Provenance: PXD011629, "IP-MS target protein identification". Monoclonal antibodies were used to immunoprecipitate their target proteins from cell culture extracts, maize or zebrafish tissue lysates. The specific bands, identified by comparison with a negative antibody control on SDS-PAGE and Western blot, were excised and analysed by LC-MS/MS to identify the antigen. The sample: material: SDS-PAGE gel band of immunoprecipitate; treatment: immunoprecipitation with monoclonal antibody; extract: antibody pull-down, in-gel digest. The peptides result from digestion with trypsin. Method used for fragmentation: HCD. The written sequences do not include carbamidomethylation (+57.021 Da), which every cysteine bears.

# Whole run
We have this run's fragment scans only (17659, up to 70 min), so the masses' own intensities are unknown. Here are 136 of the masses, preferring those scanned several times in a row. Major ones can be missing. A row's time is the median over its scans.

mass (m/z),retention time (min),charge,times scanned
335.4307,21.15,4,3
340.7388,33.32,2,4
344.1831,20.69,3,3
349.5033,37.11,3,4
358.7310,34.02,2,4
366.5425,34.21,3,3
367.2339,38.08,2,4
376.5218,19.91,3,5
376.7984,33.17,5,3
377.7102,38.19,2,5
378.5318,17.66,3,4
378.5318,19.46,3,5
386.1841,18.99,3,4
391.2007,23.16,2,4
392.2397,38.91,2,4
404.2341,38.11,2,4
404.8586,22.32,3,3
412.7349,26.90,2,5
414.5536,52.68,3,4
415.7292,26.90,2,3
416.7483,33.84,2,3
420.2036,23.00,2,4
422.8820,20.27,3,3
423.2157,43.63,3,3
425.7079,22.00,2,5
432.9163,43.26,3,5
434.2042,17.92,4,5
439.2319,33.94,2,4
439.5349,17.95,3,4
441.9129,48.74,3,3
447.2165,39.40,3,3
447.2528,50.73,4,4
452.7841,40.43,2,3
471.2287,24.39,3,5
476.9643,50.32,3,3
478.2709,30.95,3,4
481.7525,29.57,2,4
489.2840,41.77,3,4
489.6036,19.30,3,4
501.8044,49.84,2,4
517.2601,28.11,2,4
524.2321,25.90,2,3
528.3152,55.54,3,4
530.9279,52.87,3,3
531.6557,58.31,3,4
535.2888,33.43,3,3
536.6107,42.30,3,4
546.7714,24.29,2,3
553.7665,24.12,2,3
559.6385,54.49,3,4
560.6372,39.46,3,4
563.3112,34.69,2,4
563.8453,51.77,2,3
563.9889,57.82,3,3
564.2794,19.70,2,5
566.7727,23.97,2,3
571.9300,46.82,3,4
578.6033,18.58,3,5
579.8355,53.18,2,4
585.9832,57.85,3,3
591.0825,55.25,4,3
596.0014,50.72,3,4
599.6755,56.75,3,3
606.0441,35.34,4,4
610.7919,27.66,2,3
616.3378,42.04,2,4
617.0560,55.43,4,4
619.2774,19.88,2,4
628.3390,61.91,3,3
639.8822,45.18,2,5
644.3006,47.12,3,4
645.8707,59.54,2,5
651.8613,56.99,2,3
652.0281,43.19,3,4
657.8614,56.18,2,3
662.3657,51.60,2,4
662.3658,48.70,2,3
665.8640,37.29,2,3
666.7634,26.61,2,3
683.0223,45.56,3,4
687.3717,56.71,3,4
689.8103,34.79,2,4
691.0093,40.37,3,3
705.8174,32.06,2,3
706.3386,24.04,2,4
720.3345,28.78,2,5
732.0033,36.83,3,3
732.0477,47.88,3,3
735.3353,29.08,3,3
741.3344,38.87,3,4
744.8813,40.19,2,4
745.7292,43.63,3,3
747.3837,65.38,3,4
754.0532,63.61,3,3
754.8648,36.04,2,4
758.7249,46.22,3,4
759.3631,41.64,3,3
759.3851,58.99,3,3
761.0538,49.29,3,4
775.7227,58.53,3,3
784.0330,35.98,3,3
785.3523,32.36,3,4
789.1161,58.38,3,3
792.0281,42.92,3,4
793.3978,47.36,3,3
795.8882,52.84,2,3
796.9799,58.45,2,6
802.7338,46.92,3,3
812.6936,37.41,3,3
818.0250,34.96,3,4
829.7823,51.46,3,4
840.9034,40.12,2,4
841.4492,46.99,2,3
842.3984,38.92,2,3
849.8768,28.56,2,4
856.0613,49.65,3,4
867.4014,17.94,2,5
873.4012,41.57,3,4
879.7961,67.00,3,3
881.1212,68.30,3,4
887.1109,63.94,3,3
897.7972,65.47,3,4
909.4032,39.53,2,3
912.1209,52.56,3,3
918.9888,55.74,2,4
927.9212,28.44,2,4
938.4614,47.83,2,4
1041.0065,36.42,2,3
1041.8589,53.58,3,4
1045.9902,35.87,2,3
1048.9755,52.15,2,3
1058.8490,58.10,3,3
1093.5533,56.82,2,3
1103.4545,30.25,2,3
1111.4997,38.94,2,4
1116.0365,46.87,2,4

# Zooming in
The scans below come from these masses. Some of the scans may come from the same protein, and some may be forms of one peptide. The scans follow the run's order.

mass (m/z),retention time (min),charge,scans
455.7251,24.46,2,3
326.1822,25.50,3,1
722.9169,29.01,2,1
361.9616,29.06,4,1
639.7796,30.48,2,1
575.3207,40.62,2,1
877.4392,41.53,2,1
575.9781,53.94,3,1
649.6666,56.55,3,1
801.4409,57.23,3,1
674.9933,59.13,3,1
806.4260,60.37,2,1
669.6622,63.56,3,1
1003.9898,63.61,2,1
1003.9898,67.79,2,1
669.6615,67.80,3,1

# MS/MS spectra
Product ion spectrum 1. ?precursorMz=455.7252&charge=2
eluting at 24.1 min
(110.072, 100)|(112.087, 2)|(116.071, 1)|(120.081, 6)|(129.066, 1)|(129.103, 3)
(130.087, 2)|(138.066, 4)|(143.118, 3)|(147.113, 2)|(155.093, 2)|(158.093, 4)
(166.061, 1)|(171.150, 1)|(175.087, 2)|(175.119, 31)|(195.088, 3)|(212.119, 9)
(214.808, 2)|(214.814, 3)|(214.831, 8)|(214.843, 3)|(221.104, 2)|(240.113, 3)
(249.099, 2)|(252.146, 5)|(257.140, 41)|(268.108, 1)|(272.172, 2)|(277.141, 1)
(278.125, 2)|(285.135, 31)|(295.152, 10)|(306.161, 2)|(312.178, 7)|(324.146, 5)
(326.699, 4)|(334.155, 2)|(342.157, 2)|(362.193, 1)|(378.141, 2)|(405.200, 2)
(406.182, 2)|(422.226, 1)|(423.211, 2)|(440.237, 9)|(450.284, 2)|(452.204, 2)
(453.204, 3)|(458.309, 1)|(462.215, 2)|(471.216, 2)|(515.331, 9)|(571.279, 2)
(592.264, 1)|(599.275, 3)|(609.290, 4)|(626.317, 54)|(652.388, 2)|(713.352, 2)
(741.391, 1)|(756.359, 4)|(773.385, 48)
Possible identities:
1. HRM(+15.99)GTHR - highly likely, 90%
Protein: Isoform 5 of Exonuclease mut-7 homolog (EXD3, Q8N9H8-5, Homo sapiens)
Explained peaks:
ion	m/z
H immonium	110.072
R-NH3 immonium	112.087
y1-NH3	158.093
y1	175.119
b2-NH3	277.141
y2-NH3	295.152
y2	312.178
int(RM(+15.99)GT)	462.215
a5	571.279
b5	599.275
y6-NH3	756.359
y6	773.385

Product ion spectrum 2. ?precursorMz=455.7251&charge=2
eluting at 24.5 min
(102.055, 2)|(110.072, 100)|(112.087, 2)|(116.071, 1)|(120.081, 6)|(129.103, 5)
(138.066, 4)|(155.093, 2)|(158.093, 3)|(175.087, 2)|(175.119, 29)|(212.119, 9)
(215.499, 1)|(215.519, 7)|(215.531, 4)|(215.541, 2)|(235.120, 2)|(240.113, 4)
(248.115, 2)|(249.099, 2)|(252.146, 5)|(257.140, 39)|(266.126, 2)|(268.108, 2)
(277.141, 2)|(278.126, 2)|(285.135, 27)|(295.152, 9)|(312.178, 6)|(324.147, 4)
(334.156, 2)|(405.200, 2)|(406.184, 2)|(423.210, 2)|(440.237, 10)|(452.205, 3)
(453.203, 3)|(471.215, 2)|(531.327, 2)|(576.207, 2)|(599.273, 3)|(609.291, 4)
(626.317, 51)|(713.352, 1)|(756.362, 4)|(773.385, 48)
Same precursor as scan 1 and at about the same time. Recurring here: that scan's b5, y1, y2 and y6.
Possible identities:
1. HRM(+15.99)GTHR - highly likely, 85%
2. another sequence or form - less likely, 15%
Protein: Isoform 5 of Exonuclease mut-7 homolog (EXD3, Q8N9H8-5, Homo sapiens)
Explained peaks:
ion	m/z
H immonium	110.072
R-NH3 immonium	112.087
y1-NH3	158.093
y1	175.119
b2-NH3	277.141
y2-NH3	295.152
y2	312.178
b5	599.273
y6-NH3	756.362
y6	773.385

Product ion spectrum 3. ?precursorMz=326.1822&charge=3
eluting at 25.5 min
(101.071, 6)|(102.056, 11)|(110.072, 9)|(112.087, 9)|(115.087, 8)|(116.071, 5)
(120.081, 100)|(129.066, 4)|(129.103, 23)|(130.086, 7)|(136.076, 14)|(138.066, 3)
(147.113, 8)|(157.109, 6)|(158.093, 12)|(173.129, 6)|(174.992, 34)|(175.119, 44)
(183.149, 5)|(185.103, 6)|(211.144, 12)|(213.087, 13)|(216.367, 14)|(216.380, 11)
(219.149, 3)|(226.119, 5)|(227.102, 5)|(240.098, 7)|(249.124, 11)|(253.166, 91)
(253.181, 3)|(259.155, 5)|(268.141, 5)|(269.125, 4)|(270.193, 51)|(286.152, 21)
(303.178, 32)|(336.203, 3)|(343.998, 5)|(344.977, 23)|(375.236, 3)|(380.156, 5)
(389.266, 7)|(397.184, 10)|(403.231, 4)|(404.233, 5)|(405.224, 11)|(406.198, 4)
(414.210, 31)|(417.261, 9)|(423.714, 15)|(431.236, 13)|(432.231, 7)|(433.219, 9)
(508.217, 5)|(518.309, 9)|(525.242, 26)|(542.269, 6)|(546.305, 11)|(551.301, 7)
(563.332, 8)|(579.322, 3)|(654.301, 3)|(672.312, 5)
Possible identities:
1. LRFEQQR - almost certain, 99%
Protein: Serine/threonine-protein phosphatase 4 regulatory subunit 3A (PPP4R3A, Q6IN85, Homo sapiens)
Explained peaks:
ion	m/z
Q immonium	101.071
E immonium	102.056
R-NH3 immonium	112.087
F immonium	120.081
y1-H2O	157.109
y1-NH3	158.093
y1	175.119
b2-NH3	253.166
b2	270.193
y2-NH3	286.152
y2	303.178
a3	389.266
y3-NH3	414.210
b3	417.261
y6-NH3 2+	423.714
y3	431.236
y6 2+	432.231
int(RFE)	433.219
a4	518.309
y4-H2O	542.269
b4	546.305

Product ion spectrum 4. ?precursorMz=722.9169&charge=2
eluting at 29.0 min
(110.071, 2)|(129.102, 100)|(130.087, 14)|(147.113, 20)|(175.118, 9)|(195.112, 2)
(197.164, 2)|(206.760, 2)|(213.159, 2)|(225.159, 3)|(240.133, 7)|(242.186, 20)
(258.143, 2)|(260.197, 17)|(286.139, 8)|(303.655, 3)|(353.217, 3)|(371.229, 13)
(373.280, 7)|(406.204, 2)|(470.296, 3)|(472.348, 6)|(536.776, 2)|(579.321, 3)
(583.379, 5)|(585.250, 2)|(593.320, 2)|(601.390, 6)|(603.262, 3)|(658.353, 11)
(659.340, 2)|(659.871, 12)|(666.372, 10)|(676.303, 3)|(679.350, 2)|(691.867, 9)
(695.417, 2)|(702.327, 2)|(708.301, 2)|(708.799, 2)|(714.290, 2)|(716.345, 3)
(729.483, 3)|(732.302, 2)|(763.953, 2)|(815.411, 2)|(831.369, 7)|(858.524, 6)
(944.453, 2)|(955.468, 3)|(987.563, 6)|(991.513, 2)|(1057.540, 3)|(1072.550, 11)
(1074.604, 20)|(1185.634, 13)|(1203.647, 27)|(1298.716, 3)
Possible identities:
1. LKESEEKEVLLK - almost certain, 99%
Protein: Serine/threonine-protein phosphatase 4 regulatory subunit 3A (PPP4R3A, Q6IN85, Homo sapiens)
Explained peaks:
ion	m/z
y1-H2O	129.102
y1-NH3	130.087
y1	147.113
int(VL)	213.159
b2-NH3	225.159
int(KE-H2O)	240.133
b2	242.186
int(KE)	258.143
y2	260.197
b3-H2O	353.217
b3	371.229
y3	373.280
int(KEVL)	470.296
y4	472.348
b9 2+	536.776
y5-H2O	583.379
b10 2+	593.320
y5	601.390
y11 2+	666.372
b6	716.345
y6	729.483
y7	858.524
b8-H2O	955.468
y8	987.563
b9	1072.550
y9	1074.604
b10	1185.634
y10	1203.647
b11	1298.716

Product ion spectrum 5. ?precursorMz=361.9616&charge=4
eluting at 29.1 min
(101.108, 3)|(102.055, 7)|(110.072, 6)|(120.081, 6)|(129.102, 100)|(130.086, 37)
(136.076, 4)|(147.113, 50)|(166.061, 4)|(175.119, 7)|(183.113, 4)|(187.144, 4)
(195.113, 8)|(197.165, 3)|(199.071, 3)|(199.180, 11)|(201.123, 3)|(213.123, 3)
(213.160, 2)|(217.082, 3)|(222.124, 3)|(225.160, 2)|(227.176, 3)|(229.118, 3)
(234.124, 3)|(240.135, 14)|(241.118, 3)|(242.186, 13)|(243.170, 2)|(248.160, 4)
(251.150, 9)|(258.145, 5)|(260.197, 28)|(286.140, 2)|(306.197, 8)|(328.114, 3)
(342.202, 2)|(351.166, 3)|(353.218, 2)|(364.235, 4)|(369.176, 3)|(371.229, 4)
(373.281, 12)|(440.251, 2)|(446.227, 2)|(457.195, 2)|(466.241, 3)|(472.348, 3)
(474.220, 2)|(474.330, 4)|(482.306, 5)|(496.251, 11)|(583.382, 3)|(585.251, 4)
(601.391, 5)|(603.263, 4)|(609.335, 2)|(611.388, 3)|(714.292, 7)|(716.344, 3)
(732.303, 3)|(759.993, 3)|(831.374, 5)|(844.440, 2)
Same neutral mass as scan 4, at another charge and at about the same time. Shared peaks include that scan's b2, b3, b6, y1, y2, y3, y4 and y5.
Possible identities:
1. LKESEEKEVLLK - almost certain, 99%
Protein: Serine/threonine-protein phosphatase 4 regulatory subunit 3A (PPP4R3A, Q6IN85, Homo sapiens)
Explained peaks:
ion	m/z
K immonium	101.108
E immonium	102.055
y1-H2O	129.102
y1-NH3	130.086
y1	147.113
y3 2+	187.144
b2-NH3	225.160
b2	242.186
y2-NH3	243.170
y2	260.197
int(EVL)	342.202
b3-H2O	353.218
b3	371.229
y3	373.281
b4-H2O	440.251
y4	472.348
int(KESE)	474.220
y5-H2O	583.382
y5	601.391
b6	716.344
b7	844.440

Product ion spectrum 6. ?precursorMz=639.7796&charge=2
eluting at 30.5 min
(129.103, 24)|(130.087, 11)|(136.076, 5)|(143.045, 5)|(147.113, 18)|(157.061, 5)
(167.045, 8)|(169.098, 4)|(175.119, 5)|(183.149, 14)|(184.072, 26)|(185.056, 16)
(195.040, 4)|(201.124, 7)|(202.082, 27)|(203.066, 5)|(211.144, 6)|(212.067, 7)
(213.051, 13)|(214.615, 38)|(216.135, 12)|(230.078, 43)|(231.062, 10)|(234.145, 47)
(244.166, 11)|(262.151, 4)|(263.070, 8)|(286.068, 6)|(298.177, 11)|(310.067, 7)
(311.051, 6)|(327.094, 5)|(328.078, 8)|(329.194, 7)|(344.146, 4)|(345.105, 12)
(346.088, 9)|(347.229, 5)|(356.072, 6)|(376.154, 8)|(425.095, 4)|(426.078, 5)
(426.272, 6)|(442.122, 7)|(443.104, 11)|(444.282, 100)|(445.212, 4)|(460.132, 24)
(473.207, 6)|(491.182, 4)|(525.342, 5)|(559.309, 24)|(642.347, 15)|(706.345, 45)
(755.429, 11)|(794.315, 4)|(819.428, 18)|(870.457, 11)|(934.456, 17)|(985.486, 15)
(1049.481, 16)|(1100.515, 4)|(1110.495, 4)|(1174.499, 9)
Possible identities:
1. NDDDIM(+15.99)DPISK - almost certain, 99%
Protein: Serine/threonine-protein phosphatase 4 regulatory subunit 3A (PPP4R3A, Q6IN85, Homo sapiens)
Explained peaks:
ion	m/z
y1-H2O	129.103
y1-NH3	130.087
y1	147.113
int(PI-CO)	183.149
int(IS)	201.124
a2	202.082
int(DD-CO)	203.066
int(PI)	211.144
b2-H2O	212.067
b2-NH3	213.051
y2-H2O	216.135
b2	230.078
int(DD)	231.062
y2	234.145
int(M(+15.99)D)	263.070
int(PIS)	298.177
b3-H2O	327.094
b3-NH3	328.078
int(DDI)	344.146
b3	345.105
int(DDD)	346.088
y3	347.229
int(DIM(+15.99))	376.154
y4-H2O	426.272
b4-H2O	442.122
b4-NH3	443.104
y4	444.282
b4	460.132
int(IM(+15.99)DP)	473.207
int(DDIM(+15.99))	491.182
y5	559.309
y6-CH4SO	642.347
y6	706.345
y7-CH4SO	755.429
y7	819.428
y8-CH4SO	870.457
y8	934.456
y9-CH4SO	985.486
y9	1049.481
y10-CH4SO	1100.515

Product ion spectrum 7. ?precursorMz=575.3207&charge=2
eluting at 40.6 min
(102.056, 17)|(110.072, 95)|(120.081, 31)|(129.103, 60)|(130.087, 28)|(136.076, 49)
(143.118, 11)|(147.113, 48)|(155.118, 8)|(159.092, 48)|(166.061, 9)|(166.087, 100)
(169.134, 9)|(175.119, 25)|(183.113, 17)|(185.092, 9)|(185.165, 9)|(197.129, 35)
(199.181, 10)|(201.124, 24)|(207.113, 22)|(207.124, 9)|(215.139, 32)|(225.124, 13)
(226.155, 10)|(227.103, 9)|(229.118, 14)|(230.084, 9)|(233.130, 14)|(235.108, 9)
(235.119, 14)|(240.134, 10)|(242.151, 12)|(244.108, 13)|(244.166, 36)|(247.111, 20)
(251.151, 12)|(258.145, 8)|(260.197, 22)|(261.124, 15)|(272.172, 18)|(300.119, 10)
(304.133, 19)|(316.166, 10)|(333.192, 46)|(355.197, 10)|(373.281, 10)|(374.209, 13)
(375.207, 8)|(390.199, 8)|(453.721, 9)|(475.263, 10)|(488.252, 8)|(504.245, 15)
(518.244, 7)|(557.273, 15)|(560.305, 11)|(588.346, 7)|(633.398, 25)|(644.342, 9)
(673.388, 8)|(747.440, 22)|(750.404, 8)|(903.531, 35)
Possible identities:
1. VM(+15.99)GVNPYILK - almost certain, 99%
Protein: Ubiquinol-cytochrome c reductase complex assembly factor 1 (UQCC1, Q9NVA1, Homo sapiens)
Explained peaks:
ion	m/z
y1-H2O	129.103
y1-NH3	130.087
Y immonium	136.076
y1	147.113
b2-CH4SO	183.113
b3-CH4SO	240.134
b2	247.111
y2	260.197
b3	304.133
y3	373.281
int(PYI)	374.209
int(NPYI)	488.252
y5	633.398
y6	747.440
y8	903.531

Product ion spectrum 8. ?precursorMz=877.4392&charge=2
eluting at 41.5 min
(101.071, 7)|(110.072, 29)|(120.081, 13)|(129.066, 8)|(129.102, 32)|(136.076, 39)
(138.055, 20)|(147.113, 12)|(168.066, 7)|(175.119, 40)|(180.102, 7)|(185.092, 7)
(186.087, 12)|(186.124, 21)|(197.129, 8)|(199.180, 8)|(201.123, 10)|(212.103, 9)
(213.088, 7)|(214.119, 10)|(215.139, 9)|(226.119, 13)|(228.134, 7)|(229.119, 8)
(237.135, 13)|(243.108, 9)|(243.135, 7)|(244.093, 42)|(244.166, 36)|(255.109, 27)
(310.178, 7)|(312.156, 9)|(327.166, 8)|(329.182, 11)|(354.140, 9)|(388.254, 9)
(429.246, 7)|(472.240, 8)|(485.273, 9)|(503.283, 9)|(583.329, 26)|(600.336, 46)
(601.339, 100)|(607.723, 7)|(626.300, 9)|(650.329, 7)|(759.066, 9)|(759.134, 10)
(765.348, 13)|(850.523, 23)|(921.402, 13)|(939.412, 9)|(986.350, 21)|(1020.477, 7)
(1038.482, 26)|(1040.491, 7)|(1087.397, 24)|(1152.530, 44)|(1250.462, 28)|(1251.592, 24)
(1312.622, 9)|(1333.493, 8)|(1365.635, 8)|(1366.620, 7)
Possible identities:
1. HVQN(+0.98)GLDSSVNVQGSVL - highly likely, 85%
2. another sequence or form - less likely, 15%
Protein: Pre-mRNA-splicing regulator WTAP (WTAP, Q15007, Homo sapiens)
Explained peaks:
ion	m/z
Q immonium	101.071
H immonium	110.072
b2	237.135
y5-H2O	485.273
y5	503.283
b12 2+	626.300
b6	650.329
b7	765.348
b9-H2O	921.402
b9	939.412
b10-H2O	1020.477
b10	1038.482
b11	1152.530
b12	1251.592

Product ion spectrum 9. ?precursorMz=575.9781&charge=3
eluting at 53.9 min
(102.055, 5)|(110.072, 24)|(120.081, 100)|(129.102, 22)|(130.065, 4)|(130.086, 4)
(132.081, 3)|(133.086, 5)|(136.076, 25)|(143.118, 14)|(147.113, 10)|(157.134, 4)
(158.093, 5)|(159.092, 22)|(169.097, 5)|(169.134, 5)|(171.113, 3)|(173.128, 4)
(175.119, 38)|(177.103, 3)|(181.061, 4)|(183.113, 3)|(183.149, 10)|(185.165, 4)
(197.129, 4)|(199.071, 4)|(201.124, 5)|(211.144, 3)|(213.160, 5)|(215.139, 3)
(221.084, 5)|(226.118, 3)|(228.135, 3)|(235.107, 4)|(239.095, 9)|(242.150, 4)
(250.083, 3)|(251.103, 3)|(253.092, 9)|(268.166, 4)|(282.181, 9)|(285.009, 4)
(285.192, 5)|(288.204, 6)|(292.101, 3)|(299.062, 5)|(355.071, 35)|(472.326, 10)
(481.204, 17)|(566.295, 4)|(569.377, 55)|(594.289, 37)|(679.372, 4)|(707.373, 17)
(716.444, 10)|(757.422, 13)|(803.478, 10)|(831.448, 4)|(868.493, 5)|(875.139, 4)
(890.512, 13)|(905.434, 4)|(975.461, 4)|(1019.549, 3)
Possible identities:
1. HDVELLESSFPAILR - almost certain, 99%
Protein: Aspartate beta-hydroxylase domain-containing protein 1 (ASPHD1, Q5U4P2, Homo sapiens)
Explained peaks:
ion	m/z
E immonium	102.055
H immonium	110.072
F immonium	120.081
y1-NH3	158.093
int(PA)	169.097
y1	175.119
int(SF)	235.107
b2	253.092
int(PAI)	282.181
y5 2+	285.192
y2	288.204
y4	472.326
b4	481.204
a5	566.295
y5	569.377
b5	594.289
y12-NH3 2+	679.372
b6	707.373
y6	716.444
y7	803.478
y8	890.512
b8-H2O	905.434
y9	1019.549

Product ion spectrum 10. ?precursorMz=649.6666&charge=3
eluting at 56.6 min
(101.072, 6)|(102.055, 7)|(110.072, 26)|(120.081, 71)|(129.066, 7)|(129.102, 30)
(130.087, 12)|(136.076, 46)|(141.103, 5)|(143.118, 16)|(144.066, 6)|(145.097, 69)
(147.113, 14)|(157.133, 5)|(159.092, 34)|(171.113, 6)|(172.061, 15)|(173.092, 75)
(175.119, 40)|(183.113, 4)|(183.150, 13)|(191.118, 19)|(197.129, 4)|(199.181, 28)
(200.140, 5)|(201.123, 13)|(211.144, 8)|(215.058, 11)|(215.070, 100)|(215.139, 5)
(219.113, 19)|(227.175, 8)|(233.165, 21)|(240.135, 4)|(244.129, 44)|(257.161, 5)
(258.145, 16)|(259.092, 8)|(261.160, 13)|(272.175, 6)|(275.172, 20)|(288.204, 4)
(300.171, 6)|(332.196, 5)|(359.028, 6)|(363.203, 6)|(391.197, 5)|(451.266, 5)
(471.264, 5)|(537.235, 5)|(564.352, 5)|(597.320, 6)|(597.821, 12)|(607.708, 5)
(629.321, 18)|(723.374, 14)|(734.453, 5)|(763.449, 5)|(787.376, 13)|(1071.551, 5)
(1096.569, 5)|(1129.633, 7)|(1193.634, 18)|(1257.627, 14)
Possible identities:
1. TAAFIWPM(+15.99)LIHIM(+15.99)DQK - almost certain, 99%
Protein: ATP-dependent RNA helicase DDX42 (DDX42, Q86XP3, Homo sapiens)
Explained peaks:
ion	m/z
Q immonium	101.072
H immonium	110.072
F immonium	120.081
y1-H2O	129.102
y1-NH3	130.087
a2	145.097
y1	147.113
W immonium	159.092
b2	173.092
int(AF-CO)	191.118
int(LI-CO)	199.181
int(AF)	219.113
int(LI)	227.175
int(FI-CO)	233.165
b3	244.129
y2-H2O	257.161
y2-NH3	258.145
int(FI)	261.160
int(IW-CO)	272.175
y2	275.172
int(IW)	300.171
int(AFI)	332.196
a4	363.203
b4	391.197
int(PM(+15.99)LI)	471.264
y4	537.235
y10-CH4SO 2+	597.320
y10 2+	629.321
y6-CH4SO	723.374
y6	787.376
y10-CH4SO	1193.634
y10	1257.627

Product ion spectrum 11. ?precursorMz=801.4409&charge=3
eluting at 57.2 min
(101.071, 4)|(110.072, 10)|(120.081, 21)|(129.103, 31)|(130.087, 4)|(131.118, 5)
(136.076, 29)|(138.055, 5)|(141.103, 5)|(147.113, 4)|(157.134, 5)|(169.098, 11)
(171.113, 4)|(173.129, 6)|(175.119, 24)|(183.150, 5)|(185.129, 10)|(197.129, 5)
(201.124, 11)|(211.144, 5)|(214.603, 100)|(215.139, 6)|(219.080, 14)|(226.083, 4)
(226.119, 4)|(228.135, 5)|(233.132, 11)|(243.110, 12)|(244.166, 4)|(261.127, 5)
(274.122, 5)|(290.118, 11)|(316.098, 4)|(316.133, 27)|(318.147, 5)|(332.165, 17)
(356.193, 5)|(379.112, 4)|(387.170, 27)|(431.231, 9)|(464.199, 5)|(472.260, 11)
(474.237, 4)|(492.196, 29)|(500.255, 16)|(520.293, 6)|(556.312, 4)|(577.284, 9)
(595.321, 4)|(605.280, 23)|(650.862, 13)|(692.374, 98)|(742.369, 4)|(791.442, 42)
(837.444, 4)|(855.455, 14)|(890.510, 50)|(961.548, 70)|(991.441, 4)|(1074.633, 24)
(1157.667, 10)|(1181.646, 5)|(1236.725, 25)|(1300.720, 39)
Possible identities:
1. ELKDAGAGLLAAAM(+15.99)IAVVPGYISR - highly likely, 90%
Protein: Dolichyl-diphosphooligosaccharide--protein glycosyltransferase subunit STT3A (STT3A, P46977, Homo sapiens)
Explained peaks:
ion	m/z
Y immonium	136.076
y1	175.119
a2	215.139
int(AAM(+15.99))	290.118
int(PGY)	318.147
int(AM(+15.99)I)	332.165
int(M(+15.99)IAV)	431.231
b11 2+	520.293
y5	595.321
y6	692.374
b8	742.369
y7	791.442
b9-H2O	837.444
b9	855.455
y8	890.510
y9	961.548
y10	1074.633
y11-CH4SO	1157.667
b13	1181.646

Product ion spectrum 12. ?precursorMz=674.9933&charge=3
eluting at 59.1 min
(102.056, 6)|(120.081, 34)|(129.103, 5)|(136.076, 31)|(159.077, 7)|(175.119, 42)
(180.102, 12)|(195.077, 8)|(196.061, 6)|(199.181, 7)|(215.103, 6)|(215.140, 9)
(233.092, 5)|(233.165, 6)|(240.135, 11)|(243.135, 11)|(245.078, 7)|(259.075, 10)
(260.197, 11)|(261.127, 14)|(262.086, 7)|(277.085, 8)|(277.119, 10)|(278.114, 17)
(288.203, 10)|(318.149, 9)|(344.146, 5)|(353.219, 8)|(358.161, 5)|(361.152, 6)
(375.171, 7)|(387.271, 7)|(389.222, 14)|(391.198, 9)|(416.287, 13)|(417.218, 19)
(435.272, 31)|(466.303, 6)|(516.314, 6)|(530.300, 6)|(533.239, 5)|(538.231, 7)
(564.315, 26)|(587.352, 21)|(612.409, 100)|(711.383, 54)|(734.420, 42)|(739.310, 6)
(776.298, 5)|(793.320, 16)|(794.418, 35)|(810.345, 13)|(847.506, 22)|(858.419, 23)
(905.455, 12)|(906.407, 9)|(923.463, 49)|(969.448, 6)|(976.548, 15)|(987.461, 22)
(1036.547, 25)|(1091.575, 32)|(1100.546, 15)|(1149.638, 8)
Possible identities:
1. YNLM(+15.99)NSAIIEM(+15.99)FEFIR - almost certain, 99%
Protein: Serine/threonine-protein phosphatase 4 regulatory subunit 3A (PPP4R3A, Q6IN85, Homo sapiens)
Explained peaks:
ion	m/z
E immonium	102.056
F immonium	120.081
Y immonium	136.076
y1	175.119
b2	278.114
y2	288.203
int(NLM(+15.99))	375.171
b3	391.198
y3	435.272
b4	538.231
y4	564.315
y5	711.383
b6	739.310
b7-NH3	793.320
y6-CH4SO	794.418
b7	810.345
y6	858.419
b8-NH3	906.407
y7-CH4SO	923.463
y7-H2O	969.448
y7	987.461
y8-CH4SO	1036.547
y8	1100.546
y9-CH4SO	1149.638
Probable co-eluting peptide: ASVDELFAEIVR [z=2] - b2 159.077, y3 387.271, y4 516.314, y5 587.352, y6 734.420, y7 847.506, y8 976.548, y9 1091.575

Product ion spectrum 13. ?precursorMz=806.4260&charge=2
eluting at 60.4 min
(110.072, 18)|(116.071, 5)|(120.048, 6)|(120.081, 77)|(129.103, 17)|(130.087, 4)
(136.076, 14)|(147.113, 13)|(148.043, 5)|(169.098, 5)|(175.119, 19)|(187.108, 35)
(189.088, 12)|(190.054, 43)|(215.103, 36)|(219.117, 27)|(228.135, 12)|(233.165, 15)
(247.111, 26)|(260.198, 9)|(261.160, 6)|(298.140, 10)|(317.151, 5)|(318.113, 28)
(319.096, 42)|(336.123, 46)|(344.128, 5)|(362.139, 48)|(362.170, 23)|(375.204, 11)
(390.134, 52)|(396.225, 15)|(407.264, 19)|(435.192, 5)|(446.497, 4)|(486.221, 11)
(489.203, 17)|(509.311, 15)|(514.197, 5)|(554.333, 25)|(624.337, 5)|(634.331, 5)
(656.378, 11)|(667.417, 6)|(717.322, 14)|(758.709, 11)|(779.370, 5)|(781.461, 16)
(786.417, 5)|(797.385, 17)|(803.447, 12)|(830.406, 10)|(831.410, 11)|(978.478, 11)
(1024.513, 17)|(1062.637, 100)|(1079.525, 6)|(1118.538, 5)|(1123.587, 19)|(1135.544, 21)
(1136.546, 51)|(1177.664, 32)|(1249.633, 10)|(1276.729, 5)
Possible identities:
1. STM(+15.99)VDPAINLFFLK - almost certain, 99%
Protein: Pre-mRNA-splicing regulator WTAP (WTAP, Q15007, Homo sapiens)
Explained peaks:
ion	m/z
F immonium	120.081
y1-H2O	129.103
y1-NH3	130.087
y1	147.113
b2	189.088
y2	260.198
b3-H2O	318.113
b3	336.123
int(M(+15.99)VD)	362.139
int(NLF)	375.204
int(PAIN)	396.225
y3	407.264
b4	435.192
b5-CH4SO	486.221
int(PAINL)	509.311
y4	554.333
int(PAINLF)	656.378
y5	667.417
y6	781.461
y9	1062.637
y10	1177.664
y11	1276.729

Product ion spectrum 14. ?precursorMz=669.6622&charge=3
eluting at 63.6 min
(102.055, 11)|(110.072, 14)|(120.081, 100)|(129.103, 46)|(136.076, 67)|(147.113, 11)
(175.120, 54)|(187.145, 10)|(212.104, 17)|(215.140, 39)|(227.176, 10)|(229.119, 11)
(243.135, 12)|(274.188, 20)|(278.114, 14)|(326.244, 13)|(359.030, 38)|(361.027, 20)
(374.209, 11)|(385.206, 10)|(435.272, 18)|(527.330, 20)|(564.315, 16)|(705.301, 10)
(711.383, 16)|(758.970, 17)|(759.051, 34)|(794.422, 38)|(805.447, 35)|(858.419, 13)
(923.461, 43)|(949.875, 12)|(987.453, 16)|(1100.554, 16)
Compared with scan 12, this peptide measures about 15.99 Da lighter. Shared peaks include that scan's b2, y1, y3, y4, y5, y6, y7 and y8.
Possible identities:
1. YNLMNSAIIEM(+15.99)FEFIR - almost certain, 99%
Protein: Serine/threonine-protein phosphatase 4 regulatory subunit 3A (PPP4R3A, Q6IN85, Homo sapiens)
Explained peaks:
ion	m/z
E immonium	102.055
F immonium	120.081
Y immonium	136.076
y1	175.120
int(IE-CO)	215.140
int(II)	227.176
int(IE)	243.135
b2	278.114
y3	435.272
y4	564.315
b6-H2O	705.301
y5	711.383
y6-CH4SO	794.422
y6	858.419
y7-CH4SO	923.461
y7	987.453
y8	1100.554

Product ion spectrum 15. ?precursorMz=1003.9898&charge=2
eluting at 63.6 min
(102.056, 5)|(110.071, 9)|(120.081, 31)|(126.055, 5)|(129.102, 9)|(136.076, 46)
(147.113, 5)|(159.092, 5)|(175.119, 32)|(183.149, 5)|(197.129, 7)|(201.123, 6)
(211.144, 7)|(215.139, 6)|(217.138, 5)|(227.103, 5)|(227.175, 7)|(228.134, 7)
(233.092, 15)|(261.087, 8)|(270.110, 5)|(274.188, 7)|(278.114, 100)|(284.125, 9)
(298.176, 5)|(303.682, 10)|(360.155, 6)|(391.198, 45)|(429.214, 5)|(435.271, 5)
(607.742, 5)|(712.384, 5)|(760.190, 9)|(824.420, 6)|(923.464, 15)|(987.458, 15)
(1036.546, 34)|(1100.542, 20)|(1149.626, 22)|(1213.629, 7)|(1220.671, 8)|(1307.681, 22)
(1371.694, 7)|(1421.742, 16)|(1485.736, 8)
The same neutral mass as scan 14, at another charge and at about the same time. The peaks in common include scan 14's b2, y1, y3, y7 and y8.
Possible identities:
1. YNLMNSAIIEM(+15.99)FEFIR - almost certain, 99%
Protein: Serine/threonine-protein phosphatase 4 regulatory subunit 3A (PPP4R3A, Q6IN85, Homo sapiens)
Explained peaks:
ion	m/z
E immonium	102.056
F immonium	120.081
Y immonium	136.076
y1	175.119
int(II)	227.175
int(NL)	228.134
b2-NH3	261.087
b2	278.114
b3	391.198
y3	435.271
y7-CH4SO	923.464
y7	987.458
y8-CH4SO	1036.546
y8	1100.542
y9-CH4SO	1149.626
y9	1213.629
y10-CH4SO	1220.671
y11	1371.694
y12-CH4SO	1421.742
y12	1485.736

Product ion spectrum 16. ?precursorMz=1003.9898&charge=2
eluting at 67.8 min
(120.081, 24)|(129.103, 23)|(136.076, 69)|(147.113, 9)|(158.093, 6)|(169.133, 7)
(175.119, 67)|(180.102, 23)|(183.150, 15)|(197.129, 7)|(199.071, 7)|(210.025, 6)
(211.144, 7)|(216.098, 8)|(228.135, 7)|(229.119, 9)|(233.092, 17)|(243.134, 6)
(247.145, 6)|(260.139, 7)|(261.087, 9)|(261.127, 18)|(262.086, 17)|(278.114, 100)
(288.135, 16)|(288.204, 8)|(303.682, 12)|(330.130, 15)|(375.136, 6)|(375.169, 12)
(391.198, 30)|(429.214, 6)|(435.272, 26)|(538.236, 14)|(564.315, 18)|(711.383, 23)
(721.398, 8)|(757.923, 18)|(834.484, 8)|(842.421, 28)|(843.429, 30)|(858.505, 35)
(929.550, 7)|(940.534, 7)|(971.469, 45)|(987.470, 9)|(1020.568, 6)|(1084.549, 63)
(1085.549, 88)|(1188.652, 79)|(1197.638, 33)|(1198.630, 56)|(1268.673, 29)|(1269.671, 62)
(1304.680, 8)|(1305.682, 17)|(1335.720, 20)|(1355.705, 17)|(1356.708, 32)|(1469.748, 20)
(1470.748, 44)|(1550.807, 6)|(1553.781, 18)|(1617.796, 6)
The same precursor as scan 15, but 4 min later. A modification may sit on another residue here, which would move the fragments between the two sites. Recurring here: scan 15's b2, b3, y1 and y3.
Possible identities:
1. YNLM(+15.99)NSAIIEMFEFIR - almost certain, 99%
Protein: Serine/threonine-protein phosphatase 4 regulatory subunit 3A (PPP4R3A, Q6IN85, Homo sapiens)
Explained peaks:
ion	m/z
F immonium	120.081
Y immonium	136.076
y1-NH3	158.093
y1	175.119
int(NL)	228.135
int(IE)	243.134
b2-NH3	261.087
int(LM(+15.99))	261.127
int(M(+15.99)N)	262.086
b2	278.114
y2	288.204
int(NLM(+15.99))	375.169
b3	391.198
y3	435.272
b4	538.236
y4	564.315
y5	711.383
y6	842.421
y6 M+1	843.429
y7	971.469
y8	1084.549
y9	1197.638
y10	1268.673
y11	1355.705
y12	1469.748

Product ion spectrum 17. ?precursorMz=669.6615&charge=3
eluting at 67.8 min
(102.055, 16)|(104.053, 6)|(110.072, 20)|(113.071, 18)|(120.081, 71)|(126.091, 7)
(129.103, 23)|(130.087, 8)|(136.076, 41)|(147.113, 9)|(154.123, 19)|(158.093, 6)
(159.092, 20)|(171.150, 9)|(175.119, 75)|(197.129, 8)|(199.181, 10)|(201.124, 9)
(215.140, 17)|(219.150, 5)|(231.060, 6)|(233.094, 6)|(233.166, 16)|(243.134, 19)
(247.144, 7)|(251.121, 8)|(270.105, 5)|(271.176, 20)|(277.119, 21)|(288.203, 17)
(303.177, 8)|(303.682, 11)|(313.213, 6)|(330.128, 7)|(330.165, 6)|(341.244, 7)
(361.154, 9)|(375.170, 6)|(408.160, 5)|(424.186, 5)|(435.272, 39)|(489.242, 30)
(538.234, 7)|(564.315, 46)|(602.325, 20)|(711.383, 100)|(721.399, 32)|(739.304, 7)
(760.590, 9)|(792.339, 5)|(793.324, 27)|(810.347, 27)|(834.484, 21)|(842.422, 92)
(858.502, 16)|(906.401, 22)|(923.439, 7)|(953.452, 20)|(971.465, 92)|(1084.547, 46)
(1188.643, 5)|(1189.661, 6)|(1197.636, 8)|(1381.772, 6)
Same precursor as scan 14, but 4 min later. A modification may sit on another residue here, which would move the fragments between the two sites. The peaks in common include that scan's y1, y3, y4 and y5.
Possible identities:
1. YNLM(+15.99)NSAIIEMFEFIR - almost certain, 99%
Protein: Serine/threonine-protein phosphatase 4 regulatory subunit 3A (PPP4R3A, Q6IN85, Homo sapiens)
Explained peaks:
ion	m/z
E immonium	102.055
M immonium	104.053
F immonium	120.081
Y immonium	136.076
y1-NH3	158.093
y1	175.119
int(IE-CO)	215.140
int(IE)	243.134
y2-NH3	271.176
int(FE)	277.119
y2	288.203
int(NLM(+15.99))	375.170
int(EMF)	408.160
int(FEF)	424.186
y3	435.272
b4	538.234
y4	564.315
y5	711.383
b6	739.304
b7-H2O	792.339
b7-NH3	793.324
b7	810.347
y6	842.422
b8-NH3	906.401
y7-H2O	953.452
y7	971.465
y8	1084.547
y9	1197.636

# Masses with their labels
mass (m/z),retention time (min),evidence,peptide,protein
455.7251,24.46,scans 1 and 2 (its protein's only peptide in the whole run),HRM(+15.99)GTHR,EXD3 (rests on one peptide)
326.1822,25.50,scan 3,LRFEQQR,PPP4R3A
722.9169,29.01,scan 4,LKESEEKEVLLK,PPP4R3A
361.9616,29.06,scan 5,LKESEEKEVLLK,PPP4R3A
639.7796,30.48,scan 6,NDDDIM(+15.99)DPISK,PPP4R3A
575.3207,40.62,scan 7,VM(+15.99)GVNPYILK,UQCC1
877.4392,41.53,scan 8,HVQN(+0.98)GLDSSVNVQGSVL,WTAP
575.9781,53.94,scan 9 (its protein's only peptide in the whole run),HDVELLESSFPAILR,ASPHD1 (rests on one peptide)
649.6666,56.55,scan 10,TAAFIWPM(+15.99)LIHIM(+15.99)DQK,DDX42
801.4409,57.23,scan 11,ELKDAGAGLLAAAM(+15.99)IAVVPGYISR,STT3A
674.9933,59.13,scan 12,YNLM(+15.99)NSAIIEM(+15.99)FEFIR,PPP4R3A
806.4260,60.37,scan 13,STM(+15.99)VDPAINLFFLK,WTAP
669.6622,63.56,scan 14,YNLMNSAIIEM(+15.99)FEFIR,PPP4R3A
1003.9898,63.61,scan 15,YNLMNSAIIEM(+15.99)FEFIR,PPP4R3A
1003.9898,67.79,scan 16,YNLM(+15.99)NSAIIEMFEFIR,PPP4R3A
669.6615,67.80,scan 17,YNLM(+15.99)NSAIIEMFEFIR,PPP4R3A

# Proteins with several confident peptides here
- Scans 3, 4, 5, 6, 12, 14, 15, 16 and 17: 4 peptides of Serine/threonine-protein phosphatase 4 regulatory subunit 3A (PPP4R3A, Q6IN85, Homo sapiens). These scans cover residues 594-609, 642-648, 705-715 and 722-733 of its 833 residues.
- Scans 8 and 13: 2 peptides of Pre-mRNA-splicing regulator WTAP (WTAP, Q15007, Homo sapiens). These scans cover residues 110-123 and 380-396 of its 396 residues.